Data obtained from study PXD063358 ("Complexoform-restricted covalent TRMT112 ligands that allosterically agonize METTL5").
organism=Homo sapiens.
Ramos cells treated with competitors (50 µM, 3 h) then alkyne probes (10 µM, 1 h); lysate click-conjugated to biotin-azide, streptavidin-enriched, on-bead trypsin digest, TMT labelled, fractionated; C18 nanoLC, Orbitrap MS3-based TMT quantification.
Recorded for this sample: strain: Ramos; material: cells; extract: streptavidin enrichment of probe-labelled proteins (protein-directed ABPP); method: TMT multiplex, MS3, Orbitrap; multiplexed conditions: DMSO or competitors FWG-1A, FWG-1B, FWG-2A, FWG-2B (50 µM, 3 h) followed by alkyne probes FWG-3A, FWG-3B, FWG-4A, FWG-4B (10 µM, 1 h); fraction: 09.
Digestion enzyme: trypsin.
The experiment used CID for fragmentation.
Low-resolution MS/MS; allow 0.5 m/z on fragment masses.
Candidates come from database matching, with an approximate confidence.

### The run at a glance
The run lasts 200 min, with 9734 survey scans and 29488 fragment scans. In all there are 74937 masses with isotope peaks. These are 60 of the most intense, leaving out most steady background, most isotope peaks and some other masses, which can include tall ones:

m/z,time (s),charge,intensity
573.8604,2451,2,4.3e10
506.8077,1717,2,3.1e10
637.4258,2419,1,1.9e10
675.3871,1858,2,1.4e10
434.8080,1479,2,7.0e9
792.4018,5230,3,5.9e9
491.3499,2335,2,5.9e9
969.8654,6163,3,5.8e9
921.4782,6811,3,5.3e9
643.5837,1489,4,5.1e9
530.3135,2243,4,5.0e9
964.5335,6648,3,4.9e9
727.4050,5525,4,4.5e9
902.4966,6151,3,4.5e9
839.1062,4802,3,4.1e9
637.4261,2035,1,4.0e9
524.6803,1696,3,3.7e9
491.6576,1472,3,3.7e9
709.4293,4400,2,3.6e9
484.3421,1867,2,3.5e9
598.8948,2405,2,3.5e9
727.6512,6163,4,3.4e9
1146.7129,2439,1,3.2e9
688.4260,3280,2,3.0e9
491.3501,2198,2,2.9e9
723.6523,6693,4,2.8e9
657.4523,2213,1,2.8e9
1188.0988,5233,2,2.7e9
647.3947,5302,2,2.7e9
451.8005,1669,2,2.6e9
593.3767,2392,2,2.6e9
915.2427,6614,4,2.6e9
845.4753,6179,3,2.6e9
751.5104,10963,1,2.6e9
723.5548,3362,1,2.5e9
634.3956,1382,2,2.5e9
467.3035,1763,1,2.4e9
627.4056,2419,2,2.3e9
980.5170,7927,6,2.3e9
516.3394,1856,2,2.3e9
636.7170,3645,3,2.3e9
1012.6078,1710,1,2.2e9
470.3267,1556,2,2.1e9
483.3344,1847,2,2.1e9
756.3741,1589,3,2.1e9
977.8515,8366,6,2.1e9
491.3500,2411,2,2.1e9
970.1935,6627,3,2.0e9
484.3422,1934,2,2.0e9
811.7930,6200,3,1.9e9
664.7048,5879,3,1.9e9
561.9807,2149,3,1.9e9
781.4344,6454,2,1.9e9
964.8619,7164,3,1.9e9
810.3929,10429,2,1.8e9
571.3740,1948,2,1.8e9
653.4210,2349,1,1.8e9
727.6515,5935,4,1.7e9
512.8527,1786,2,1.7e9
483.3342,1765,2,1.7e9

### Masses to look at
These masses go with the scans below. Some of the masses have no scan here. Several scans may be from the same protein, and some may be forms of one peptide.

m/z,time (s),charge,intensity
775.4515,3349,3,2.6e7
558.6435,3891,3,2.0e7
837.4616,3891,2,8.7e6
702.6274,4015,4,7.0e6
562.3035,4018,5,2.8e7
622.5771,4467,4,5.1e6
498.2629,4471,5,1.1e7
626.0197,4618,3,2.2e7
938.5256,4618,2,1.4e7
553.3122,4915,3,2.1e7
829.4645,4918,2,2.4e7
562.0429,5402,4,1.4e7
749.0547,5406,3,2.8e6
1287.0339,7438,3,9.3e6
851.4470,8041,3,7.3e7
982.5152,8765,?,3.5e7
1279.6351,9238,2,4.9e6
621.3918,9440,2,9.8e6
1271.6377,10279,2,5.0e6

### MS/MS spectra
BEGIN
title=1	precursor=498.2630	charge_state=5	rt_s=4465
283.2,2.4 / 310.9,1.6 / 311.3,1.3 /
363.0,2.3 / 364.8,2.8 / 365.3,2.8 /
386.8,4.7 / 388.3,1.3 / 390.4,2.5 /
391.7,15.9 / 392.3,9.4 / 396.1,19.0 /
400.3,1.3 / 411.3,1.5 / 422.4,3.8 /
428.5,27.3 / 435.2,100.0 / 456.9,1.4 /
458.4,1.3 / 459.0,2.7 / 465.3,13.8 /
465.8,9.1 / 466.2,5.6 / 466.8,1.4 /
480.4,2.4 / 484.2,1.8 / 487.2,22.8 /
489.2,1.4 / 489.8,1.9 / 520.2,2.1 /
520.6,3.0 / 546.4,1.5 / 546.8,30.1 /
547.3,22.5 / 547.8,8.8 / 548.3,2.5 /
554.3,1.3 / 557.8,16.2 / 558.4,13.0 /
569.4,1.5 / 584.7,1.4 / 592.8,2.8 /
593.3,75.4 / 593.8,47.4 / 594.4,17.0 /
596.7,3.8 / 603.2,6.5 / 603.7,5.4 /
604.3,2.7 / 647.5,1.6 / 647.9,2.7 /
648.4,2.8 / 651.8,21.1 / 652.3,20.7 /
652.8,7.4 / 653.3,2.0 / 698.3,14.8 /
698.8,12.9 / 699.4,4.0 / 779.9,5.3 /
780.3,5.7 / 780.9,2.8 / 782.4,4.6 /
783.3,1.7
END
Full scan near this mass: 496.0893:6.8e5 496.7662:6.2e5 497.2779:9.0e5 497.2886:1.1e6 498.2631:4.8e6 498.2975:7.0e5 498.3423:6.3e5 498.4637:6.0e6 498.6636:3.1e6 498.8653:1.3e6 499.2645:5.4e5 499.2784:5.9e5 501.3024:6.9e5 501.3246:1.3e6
Best candidate: NK(tmtpro)DHPAFAPLYFPMELHR [99%]
Protein: Heme oxygenase 2 (HMOX2, P30519)
Peaks accounted for:
mz,ion
428.5,b9+++
435.2,y10+++
465.3,y7++
546.8,y8++
547.3,b2+
557.8,b7++ or y14-H2O+++
593.3,b8++
651.8,y10++
698.3,b10++

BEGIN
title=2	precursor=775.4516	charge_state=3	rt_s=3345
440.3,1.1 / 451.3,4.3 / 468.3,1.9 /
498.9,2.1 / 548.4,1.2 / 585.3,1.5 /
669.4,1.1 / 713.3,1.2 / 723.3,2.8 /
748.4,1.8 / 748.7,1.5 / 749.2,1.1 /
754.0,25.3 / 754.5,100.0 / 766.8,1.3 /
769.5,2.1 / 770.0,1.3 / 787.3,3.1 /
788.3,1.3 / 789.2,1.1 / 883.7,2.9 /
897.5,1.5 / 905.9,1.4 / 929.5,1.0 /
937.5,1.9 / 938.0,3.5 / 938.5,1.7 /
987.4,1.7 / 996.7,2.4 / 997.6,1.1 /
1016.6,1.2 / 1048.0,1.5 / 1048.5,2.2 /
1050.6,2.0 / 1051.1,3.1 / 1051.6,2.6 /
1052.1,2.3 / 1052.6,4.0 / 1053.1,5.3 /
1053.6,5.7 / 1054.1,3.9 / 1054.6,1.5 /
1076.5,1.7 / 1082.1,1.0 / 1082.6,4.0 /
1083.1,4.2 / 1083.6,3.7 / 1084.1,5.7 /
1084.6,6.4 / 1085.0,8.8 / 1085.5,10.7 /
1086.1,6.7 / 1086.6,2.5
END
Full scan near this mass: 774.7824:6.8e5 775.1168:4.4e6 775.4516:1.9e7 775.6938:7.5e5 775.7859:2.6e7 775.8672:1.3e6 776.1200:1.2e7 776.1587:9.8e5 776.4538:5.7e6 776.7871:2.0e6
Best candidate: (tmtpro)-YM(ox)GDLSGGQVLK(tmtpro)K(tmtpro) [90%]
Protein: Heme oxygenase 2 (HMOX2, P30519)
Peaks accounted for:
mz,ion
451.3,y1+
498.9,y3++
787.3,b4+
788.3,b4+ isotope
883.7,y2+
996.7,y3+
997.6,y3+ isotope

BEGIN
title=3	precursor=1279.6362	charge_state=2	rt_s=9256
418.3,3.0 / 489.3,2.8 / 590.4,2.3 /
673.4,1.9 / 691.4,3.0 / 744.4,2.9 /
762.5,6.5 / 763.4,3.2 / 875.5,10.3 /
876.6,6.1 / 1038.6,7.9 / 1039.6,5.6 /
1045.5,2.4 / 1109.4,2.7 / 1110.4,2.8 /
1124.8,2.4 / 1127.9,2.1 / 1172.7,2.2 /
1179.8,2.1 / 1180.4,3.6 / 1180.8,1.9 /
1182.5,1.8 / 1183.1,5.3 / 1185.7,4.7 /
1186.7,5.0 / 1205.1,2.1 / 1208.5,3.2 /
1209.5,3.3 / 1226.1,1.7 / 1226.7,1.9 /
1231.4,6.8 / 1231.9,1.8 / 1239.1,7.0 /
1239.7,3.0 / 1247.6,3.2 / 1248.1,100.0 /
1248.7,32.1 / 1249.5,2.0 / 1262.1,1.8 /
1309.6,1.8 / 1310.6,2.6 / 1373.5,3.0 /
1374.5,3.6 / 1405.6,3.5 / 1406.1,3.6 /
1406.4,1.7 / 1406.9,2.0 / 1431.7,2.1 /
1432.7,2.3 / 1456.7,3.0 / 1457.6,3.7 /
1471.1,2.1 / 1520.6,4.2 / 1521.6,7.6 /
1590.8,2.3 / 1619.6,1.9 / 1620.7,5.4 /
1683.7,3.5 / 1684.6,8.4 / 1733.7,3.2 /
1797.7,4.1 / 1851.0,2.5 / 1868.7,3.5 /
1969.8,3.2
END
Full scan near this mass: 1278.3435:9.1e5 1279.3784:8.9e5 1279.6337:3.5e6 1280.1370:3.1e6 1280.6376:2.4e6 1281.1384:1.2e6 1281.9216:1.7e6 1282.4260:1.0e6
Best candidate: (tmtpro)-LATTALYFTYSALEEEM(ox)ER [90%]
Protein: Heme oxygenase 2 (HMOX2, P30519)
Peaks accounted for:
mz,ion
418.3,b1+
489.3,b2+
590.4,b3+
673.4,b4-H2O+
691.4,b4+
744.4,b5-H2O+
762.5,b5+
763.4,b5+ isotope
875.5,b6+
876.6,b6+ isotope
1038.6,b7+
1039.6,b7+ isotope
1109.4,y9+
1185.7,b8+
1373.5,y11+
1431.7,b10-H2O+
1432.7,b10-NH3+
1520.6,y12+
1590.8,b12-NH3+
1683.7,y13+

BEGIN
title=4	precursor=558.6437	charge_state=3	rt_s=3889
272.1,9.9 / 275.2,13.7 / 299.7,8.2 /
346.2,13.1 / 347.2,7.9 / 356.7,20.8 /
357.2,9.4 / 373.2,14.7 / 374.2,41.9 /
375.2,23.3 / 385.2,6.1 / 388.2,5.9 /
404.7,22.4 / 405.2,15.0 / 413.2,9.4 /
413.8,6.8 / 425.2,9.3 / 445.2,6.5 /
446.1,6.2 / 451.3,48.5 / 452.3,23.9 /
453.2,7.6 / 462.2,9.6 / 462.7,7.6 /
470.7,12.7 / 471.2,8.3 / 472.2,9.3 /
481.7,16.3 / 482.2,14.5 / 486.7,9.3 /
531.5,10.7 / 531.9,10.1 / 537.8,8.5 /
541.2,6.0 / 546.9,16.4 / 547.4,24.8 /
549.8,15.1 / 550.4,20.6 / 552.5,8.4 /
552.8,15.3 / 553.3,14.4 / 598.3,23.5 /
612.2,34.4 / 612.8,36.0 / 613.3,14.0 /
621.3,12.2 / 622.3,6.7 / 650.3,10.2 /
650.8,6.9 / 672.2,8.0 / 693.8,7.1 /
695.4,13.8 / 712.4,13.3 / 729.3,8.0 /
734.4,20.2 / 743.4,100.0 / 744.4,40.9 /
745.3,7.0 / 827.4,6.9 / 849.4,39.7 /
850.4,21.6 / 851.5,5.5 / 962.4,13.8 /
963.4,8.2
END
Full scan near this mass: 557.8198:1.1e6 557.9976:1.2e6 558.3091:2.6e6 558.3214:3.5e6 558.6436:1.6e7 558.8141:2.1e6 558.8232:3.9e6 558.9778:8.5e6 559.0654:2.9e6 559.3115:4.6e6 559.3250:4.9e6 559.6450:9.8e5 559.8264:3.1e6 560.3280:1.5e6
Best candidate: (tmtpro)-MNALDLNM(ox)K(tmtpro) [99%]
Protein: Heme oxygenase 2 (HMOX2, P30519)
Peaks accounted for:
mz,ion
299.7,y2++
356.7,y3++
413.2,y4++
425.2,b5++
451.3,y1+
470.7,y5++
481.7,b6++
550.4,b2+
552.8,precursor-H2O+++
598.3,y2+
612.8,b8++
621.3,b3+
695.4,y3-NH3+
712.4,y3+
734.4,b4+
849.4,b5+
850.4,b5+ isotope
962.4,b6+
963.4,b6+ isotope

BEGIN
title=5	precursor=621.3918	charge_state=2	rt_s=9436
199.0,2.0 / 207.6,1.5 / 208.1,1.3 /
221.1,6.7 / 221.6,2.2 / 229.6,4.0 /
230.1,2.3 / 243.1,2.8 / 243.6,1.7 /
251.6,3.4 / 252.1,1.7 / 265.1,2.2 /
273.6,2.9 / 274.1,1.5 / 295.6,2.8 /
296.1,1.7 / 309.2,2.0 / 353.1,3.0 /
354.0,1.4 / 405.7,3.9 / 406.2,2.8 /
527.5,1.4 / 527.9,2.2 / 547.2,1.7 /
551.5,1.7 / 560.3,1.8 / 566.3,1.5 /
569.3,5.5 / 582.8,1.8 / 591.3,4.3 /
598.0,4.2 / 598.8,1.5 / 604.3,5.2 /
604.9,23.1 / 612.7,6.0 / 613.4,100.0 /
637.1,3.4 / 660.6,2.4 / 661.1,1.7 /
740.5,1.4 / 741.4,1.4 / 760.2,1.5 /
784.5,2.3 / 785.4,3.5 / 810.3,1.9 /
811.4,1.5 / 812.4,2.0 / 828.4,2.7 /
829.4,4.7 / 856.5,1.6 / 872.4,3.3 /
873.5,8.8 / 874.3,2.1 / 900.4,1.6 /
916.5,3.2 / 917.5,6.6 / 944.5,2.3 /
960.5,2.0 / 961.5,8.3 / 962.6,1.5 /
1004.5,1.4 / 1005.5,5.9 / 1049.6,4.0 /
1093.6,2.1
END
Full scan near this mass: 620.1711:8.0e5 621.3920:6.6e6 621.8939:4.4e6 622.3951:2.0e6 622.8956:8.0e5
Best candidate: unassigned

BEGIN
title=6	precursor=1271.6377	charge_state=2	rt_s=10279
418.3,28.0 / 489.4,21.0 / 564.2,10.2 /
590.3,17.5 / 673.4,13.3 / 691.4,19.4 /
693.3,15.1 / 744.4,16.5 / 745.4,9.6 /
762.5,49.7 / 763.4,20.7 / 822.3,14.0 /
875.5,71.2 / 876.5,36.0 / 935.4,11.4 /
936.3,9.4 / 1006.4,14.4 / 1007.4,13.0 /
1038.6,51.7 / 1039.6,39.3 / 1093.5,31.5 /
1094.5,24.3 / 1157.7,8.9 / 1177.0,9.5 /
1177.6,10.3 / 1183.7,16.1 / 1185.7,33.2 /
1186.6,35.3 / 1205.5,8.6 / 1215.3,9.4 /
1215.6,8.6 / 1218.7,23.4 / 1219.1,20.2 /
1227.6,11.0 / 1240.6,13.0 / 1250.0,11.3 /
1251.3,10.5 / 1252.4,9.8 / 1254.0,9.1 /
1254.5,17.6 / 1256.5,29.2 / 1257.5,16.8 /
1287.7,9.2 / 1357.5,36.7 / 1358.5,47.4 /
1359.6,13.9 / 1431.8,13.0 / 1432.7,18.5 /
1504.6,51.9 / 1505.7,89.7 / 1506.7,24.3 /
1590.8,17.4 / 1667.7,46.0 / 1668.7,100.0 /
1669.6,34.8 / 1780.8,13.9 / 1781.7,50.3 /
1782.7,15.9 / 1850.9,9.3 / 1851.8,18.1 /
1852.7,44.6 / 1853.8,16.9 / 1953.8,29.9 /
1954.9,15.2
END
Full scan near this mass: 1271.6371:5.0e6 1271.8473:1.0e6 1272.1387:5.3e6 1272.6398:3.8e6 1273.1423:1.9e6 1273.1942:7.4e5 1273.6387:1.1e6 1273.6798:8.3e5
Relative to scan 3, this peptide measures about 16.00 Da lighter. The peaks in common include scan 3's b1+, b2+, b3+, b4+, b5+, b6+, b7+ and b8+. Moved by the same mass: scan 3's y9+ to 1093.5, y11+ to 1357.5, y12+ to 1504.6, y13+ to 1667.7.
Best candidate: (tmtpro)-LATTALYFTYSALEEEMER [99%]
Protein: Heme oxygenase 2 (HMOX2, P30519)
Peaks accounted for:
mz,ion
418.3,b1+
489.4,b2+
564.2,y4+
590.3,b3+
673.4,b4-H2O+
691.4,b4+
693.3,y5+
744.4,b5-H2O+
745.4,b5-H2O+ isotope
762.5,b5+
763.4,b5+ isotope
822.3,y6+
875.5,b6+
876.5,b6+ isotope
935.4,y7+
1006.4,y8+
1038.6,b7+
1039.6,b7+ isotope
1093.5,y9+
1094.5,y9+ isotope
1157.7,a8+
1185.7,b8+
1256.5,y10+
1257.5,y10+ isotope
1357.5,y11+
1431.8,b10-H2O+
1504.6,y12+
1667.7,y13+
1780.8,y14+
1851.8,y15+

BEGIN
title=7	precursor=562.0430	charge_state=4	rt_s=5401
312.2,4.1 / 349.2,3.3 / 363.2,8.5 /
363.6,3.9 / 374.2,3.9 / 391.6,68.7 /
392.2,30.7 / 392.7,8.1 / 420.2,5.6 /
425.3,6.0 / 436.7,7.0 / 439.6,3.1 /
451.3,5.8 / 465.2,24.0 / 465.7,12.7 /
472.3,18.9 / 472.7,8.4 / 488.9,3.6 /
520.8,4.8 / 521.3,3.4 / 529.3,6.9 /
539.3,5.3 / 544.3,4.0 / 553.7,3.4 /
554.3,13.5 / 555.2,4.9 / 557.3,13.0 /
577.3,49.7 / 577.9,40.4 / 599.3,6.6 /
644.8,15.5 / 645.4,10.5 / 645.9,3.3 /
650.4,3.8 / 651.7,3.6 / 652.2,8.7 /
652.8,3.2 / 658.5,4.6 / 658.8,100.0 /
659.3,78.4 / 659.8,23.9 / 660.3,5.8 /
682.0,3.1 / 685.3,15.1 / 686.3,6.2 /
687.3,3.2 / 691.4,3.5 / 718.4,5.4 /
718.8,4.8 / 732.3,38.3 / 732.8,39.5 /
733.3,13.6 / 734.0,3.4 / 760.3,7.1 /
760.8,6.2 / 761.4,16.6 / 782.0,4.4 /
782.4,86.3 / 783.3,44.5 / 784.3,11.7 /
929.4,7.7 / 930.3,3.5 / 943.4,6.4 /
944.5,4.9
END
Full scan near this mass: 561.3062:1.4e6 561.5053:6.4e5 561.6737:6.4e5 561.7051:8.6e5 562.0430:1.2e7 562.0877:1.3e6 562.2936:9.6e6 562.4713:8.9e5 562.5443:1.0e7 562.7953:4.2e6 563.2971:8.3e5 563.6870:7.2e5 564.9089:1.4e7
Relative to scan 1, the neutral mass is about 242.14 Da lighter. Shared peaks include scan 1's y7++ and y10++. Moved by the same mass, divided by the ion's charge: scan 1's b8++ to 472.3 (b6++ here), b10++ to 577.3 (b8++ here).
Best candidate: (tmtpro)-DHPAFAPLYFPMELHR [99%]
Protein: Heme oxygenase 2 (HMOX2, P30519)
Peaks accounted for:
mz,ion
312.2,y2+
363.2,b4++
391.6,y6++
392.2,a1+
420.2,b1+
425.3,y3+
465.2,y7++
472.3,b6++
529.3,a2+
539.3,b2-H2O+
554.3,y4+
555.2,y4+ isotope
557.3,b2+
577.3,b8++
652.2,y10++
658.8,b9++
685.3,y5+
686.3,y5+ isotope
732.8,b10++
760.8,y12++
782.4,y6+
783.3,y6+ isotope
929.4,y7+
930.3,y7+ isotope
943.4,b6+
944.5,b6+ isotope

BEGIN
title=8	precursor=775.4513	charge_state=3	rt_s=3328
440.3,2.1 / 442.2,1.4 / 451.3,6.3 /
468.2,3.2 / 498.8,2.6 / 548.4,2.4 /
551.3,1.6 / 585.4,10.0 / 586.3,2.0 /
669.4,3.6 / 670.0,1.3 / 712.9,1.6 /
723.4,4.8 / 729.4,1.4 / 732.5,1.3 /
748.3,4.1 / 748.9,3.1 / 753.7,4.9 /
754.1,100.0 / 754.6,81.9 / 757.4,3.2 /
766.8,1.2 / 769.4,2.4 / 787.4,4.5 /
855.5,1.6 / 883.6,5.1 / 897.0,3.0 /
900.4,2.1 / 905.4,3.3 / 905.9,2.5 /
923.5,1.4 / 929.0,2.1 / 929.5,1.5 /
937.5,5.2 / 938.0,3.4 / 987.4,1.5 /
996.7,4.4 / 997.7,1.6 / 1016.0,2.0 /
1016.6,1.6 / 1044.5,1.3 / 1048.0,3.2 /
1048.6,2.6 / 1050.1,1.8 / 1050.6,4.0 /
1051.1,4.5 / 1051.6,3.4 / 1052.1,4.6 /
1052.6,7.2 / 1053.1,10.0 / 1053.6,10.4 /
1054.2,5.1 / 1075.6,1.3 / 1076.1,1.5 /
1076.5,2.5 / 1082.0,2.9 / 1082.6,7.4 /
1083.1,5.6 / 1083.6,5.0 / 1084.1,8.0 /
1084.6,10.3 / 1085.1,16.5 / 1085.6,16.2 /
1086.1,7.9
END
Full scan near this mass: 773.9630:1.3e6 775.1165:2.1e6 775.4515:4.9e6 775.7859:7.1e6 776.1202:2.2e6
Same precursor as scan 2 and at about the same time. Recurring here: that scan's b4+, y1+, y2+ and y3+.
Best candidate: (tmtpro)-YM(ox)GDLSGGQVLK(tmtpro)K(tmtpro) [90%]
Protein: Heme oxygenase 2 (HMOX2, P30519)
Peaks accounted for:
mz,ion
440.3,a1+
451.3,y1+
468.2,b1+
787.4,b4+
883.6,y2+
900.4,b5+
937.5,b12++
996.7,y3+
997.7,y3+ isotope

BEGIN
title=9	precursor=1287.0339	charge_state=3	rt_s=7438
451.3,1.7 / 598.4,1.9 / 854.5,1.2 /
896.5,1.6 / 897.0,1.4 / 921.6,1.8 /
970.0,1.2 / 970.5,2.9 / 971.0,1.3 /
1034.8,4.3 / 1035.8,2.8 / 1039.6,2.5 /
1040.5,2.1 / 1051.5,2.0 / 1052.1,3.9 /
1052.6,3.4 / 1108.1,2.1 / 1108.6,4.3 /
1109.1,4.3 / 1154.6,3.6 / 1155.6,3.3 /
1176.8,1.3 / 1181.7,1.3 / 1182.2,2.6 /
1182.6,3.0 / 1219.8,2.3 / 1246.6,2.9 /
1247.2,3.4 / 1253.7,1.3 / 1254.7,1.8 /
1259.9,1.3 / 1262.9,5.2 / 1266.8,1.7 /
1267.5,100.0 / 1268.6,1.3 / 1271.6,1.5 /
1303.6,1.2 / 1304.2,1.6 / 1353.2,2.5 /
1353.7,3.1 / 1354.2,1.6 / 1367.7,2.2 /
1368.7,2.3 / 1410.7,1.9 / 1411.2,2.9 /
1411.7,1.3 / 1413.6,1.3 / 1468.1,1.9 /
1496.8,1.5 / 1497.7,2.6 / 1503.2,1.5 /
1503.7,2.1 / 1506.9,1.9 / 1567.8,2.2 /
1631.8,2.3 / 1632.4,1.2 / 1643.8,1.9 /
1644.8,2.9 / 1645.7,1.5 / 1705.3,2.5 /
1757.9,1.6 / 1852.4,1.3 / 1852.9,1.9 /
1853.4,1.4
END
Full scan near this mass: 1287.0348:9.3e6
Best candidate: (tmtpro)-ALK(tmtpro)LPSTGEGTQFYLFEN(deam)VDNAQQFK(tmtpro) [50%]; else (tmtpro)-ALK(tmtpro)LPSTGEGTQ(deam)FYLFENVDNAQQFK(tmtpro) [20%]; else (tmtpro)-ALK(tmtpro)LPSTGEGTQFYLFENVDNAQQFK(tmtpro) picked at isotope +1 [20%]; else something unlisted [10%]
Protein: Heme oxygenase 2 (HMOX2, P30519)
Fragments explained for the first candidate:
mz,ion
970.5,b13++
1034.8,b4+
1035.8,b4+ isotope
1039.6,y6+
1040.5,y6+ isotope
1052.1,b14++
1108.6,b15++
1154.6,y7+
1155.6,y7+ isotope
1182.2,b16++
1246.6,b17++
1353.7,b19++
1368.7,y9+
1411.2,b20++
1497.7,y10+
1567.8,b23++
1644.8,y11+
1645.7,y11+ isotope
1705.3,b25++

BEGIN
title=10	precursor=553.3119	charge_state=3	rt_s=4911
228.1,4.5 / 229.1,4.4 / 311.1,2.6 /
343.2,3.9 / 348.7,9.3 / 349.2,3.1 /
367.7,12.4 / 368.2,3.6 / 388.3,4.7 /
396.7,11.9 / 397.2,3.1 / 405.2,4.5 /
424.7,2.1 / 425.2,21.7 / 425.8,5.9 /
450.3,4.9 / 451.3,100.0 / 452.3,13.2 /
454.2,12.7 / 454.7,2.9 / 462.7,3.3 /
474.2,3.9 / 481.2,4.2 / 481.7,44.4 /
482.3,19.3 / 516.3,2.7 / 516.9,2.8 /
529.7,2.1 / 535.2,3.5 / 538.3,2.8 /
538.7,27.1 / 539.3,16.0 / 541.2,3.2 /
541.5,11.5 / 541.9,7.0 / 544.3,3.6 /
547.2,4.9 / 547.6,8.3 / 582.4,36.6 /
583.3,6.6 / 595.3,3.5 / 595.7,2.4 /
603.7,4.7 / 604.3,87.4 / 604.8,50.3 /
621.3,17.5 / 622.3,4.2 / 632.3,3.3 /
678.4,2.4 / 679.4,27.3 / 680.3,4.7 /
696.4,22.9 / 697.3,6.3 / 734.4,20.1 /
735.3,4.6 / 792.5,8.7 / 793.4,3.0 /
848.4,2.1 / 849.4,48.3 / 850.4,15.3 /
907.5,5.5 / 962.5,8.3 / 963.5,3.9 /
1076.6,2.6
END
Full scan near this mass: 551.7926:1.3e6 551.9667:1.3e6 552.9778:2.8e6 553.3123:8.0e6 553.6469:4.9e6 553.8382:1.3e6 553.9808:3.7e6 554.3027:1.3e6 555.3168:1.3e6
Against scan 4, this peptide measures about 16.00 Da lighter. Shared peaks include scan 4's b3+, b4+, b5+, b5++, b6+, b6++ and y1+. Moved by the same mass, divided by the ion's charge: scan 4's b8++ to 604.3, y2+ to 582.4, y3+ to 696.4, y3++ to 348.7, y4++ to 405.2.
Best candidate: (tmtpro)-MNALDLNMK(tmtpro) [99%]
Protein: Heme oxygenase 2 (HMOX2, P30519)
Peaks accounted for:
mz,ion
348.7,y3++
367.7,b4++
405.2,y4++
425.2,b5++
451.3,y1+
452.3,y1+ isotope
454.2,y5-NH3++ or y5-H2O++
462.7,y5++
481.7,b6++
538.7,b7++
547.6,precursor-H2O+++
582.4,y2+
583.3,y2+ isotope
604.3,b8++
621.3,b3+
622.3,b3+ isotope
678.4,y3-H2O+
679.4,y3-NH3+
680.3,y3-NH3+ isotope
696.4,y3+
697.3,y3+ isotope
734.4,b4+
735.3,b4+ isotope
792.5,y4-NH3+
793.4,y4-NH3+ isotope
849.4,b5+
850.4,b5+ isotope
907.5,y5-NH3+
962.5,b6+
963.5,b6+ isotope
1076.6,b7+

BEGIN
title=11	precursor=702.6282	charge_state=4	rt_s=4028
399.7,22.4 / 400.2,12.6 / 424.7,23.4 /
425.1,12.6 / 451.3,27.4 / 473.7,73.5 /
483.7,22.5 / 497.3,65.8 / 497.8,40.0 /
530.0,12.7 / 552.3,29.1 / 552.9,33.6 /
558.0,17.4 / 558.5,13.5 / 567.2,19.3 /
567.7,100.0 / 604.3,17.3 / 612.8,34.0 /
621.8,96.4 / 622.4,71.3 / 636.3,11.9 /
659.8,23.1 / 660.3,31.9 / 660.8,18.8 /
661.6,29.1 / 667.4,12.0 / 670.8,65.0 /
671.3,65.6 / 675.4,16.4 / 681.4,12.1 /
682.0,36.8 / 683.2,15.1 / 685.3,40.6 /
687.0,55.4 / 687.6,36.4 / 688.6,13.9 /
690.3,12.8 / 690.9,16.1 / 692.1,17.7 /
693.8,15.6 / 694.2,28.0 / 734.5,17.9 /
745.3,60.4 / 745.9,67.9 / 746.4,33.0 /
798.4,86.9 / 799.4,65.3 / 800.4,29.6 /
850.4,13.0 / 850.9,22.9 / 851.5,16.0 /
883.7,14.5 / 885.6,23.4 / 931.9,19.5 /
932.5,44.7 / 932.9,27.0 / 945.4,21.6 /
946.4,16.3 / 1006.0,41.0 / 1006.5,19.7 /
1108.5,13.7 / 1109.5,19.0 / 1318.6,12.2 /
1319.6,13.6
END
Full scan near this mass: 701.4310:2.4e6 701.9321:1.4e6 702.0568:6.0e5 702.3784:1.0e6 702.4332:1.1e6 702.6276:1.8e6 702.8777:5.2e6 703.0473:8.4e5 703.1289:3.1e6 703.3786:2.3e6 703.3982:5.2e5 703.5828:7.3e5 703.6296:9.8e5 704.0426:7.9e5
Best candidate: (tmtpro)-NK(tmtpro)DHPAFAPLYFPM(ox)ELHR [98%]
Protein: Heme oxygenase 2 (HMOX2, P30519)
Peaks accounted for:
mz,ion
399.7,y6++
425.1,y3+
483.7,b3++
530.0,b9+++
552.3,b4++
621.8,b11+++
636.3,b6++
660.3,y10++
670.8,b12+++
745.3,b8++
798.4,y6+
850.9,b10++
851.5,b2+
932.5,b11++
945.4,y7+
946.4,y7+ isotope
1006.0,b12++
1108.5,y8+
1318.6,y10+

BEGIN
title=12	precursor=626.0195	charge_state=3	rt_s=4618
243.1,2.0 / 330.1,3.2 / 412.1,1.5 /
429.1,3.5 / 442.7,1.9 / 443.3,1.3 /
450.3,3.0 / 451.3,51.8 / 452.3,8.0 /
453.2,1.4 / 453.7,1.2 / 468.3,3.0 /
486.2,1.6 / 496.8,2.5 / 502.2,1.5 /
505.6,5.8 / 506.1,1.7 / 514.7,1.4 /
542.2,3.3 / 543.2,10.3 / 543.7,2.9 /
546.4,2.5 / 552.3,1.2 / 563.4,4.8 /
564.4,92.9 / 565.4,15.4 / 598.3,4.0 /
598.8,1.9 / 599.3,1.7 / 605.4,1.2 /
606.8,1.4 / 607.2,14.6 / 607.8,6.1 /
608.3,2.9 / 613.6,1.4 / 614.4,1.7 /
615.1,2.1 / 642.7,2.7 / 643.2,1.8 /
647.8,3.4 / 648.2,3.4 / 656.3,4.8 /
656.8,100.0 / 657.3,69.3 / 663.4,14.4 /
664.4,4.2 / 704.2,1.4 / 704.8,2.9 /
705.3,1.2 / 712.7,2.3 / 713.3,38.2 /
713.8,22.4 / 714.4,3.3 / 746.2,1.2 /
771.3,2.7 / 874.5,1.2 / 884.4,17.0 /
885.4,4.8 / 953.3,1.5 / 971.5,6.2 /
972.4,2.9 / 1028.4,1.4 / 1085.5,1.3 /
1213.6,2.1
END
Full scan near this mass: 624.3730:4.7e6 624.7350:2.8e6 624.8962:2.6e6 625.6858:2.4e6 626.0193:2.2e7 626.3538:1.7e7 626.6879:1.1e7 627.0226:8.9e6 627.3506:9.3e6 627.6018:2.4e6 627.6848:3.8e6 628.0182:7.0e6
Against scan 8, the neutral mass is about 448.30 Da lighter. Recurring here: that scan's b1+ and y1+. Shifted by that mass, divided by the ion's charge: scan 8's b12++ to 713.3 (b11++ here).
Best candidate: (tmtpro)-YMGDLSGGQVLK(tmtpro) [99%]
Protein: Heme oxygenase 2 (HMOX2, P30519)
Peaks accounted for:
mz,ion
451.3,y1+
452.3,y1+ isotope
468.3,b1+
496.8,y7++
543.2,b8++
546.4,y2-H2O+
564.4,y2+
565.4,y2+ isotope
598.3,b9-H2O++
607.2,b9++
647.8,b10-H2O++
656.3,b3+
656.8,b10++
663.4,y3+
664.4,y3+ isotope
713.3,b11++
771.3,b4+
884.4,b5+
885.4,b5+ isotope
971.5,b6+
972.4,b6+ isotope
1085.5,b8+
1213.6,b9+

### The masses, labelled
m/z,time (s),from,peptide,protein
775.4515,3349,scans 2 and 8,(tmtpro)-YM(ox)GDLSGGQVLK(tmtpro)K(tmtpro),HMOX2
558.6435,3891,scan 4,(tmtpro)-MNALDLNM(ox)K(tmtpro),HMOX2
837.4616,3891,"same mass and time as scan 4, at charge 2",(tmtpro)-MNALDLNM(ox)K(tmtpro),HMOX2
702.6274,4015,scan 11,(tmtpro)-NK(tmtpro)DHPAFAPLYFPM(ox)ELHR,HMOX2
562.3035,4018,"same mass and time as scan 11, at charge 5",(tmtpro)-NK(tmtpro)DHPAFAPLYFPM(ox)ELHR,HMOX2
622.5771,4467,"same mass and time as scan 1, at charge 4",NK(tmtpro)DHPAFAPLYFPMELHR,HMOX2
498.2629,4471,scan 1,NK(tmtpro)DHPAFAPLYFPMELHR,HMOX2
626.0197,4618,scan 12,(tmtpro)-YMGDLSGGQVLK(tmtpro),HMOX2
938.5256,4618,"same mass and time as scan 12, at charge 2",(tmtpro)-YMGDLSGGQVLK(tmtpro),HMOX2
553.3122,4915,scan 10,(tmtpro)-MNALDLNMK(tmtpro),HMOX2
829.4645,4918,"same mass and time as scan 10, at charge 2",(tmtpro)-MNALDLNMK(tmtpro),HMOX2
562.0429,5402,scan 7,(tmtpro)-DHPAFAPLYFPMELHR,HMOX2
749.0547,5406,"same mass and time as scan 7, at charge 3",(tmtpro)-DHPAFAPLYFPMELHR,HMOX2
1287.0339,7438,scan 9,(tmtpro)-ALK(tmtpro)LPSTGEGTQFYLFEN(deam)VDNAQQFK(tmtpro) (uncertain),HMOX2
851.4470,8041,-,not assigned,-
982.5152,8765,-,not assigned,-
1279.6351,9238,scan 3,(tmtpro)-LATTALYFTYSALEEEM(ox)ER,HMOX2
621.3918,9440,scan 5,not assigned,-
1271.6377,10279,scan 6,(tmtpro)-LATTALYFTYSALEEEMER,HMOX2

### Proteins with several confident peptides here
- Scans 1, 2, 3, 4, 6, 7, 8, 9, 10, 11 and 12: 7 peptides of Heme oxygenase 2 (HMOX2, P30519). These scans cover residues 69-105, 157-169, 174-199 and 206-214 of its 316 residues.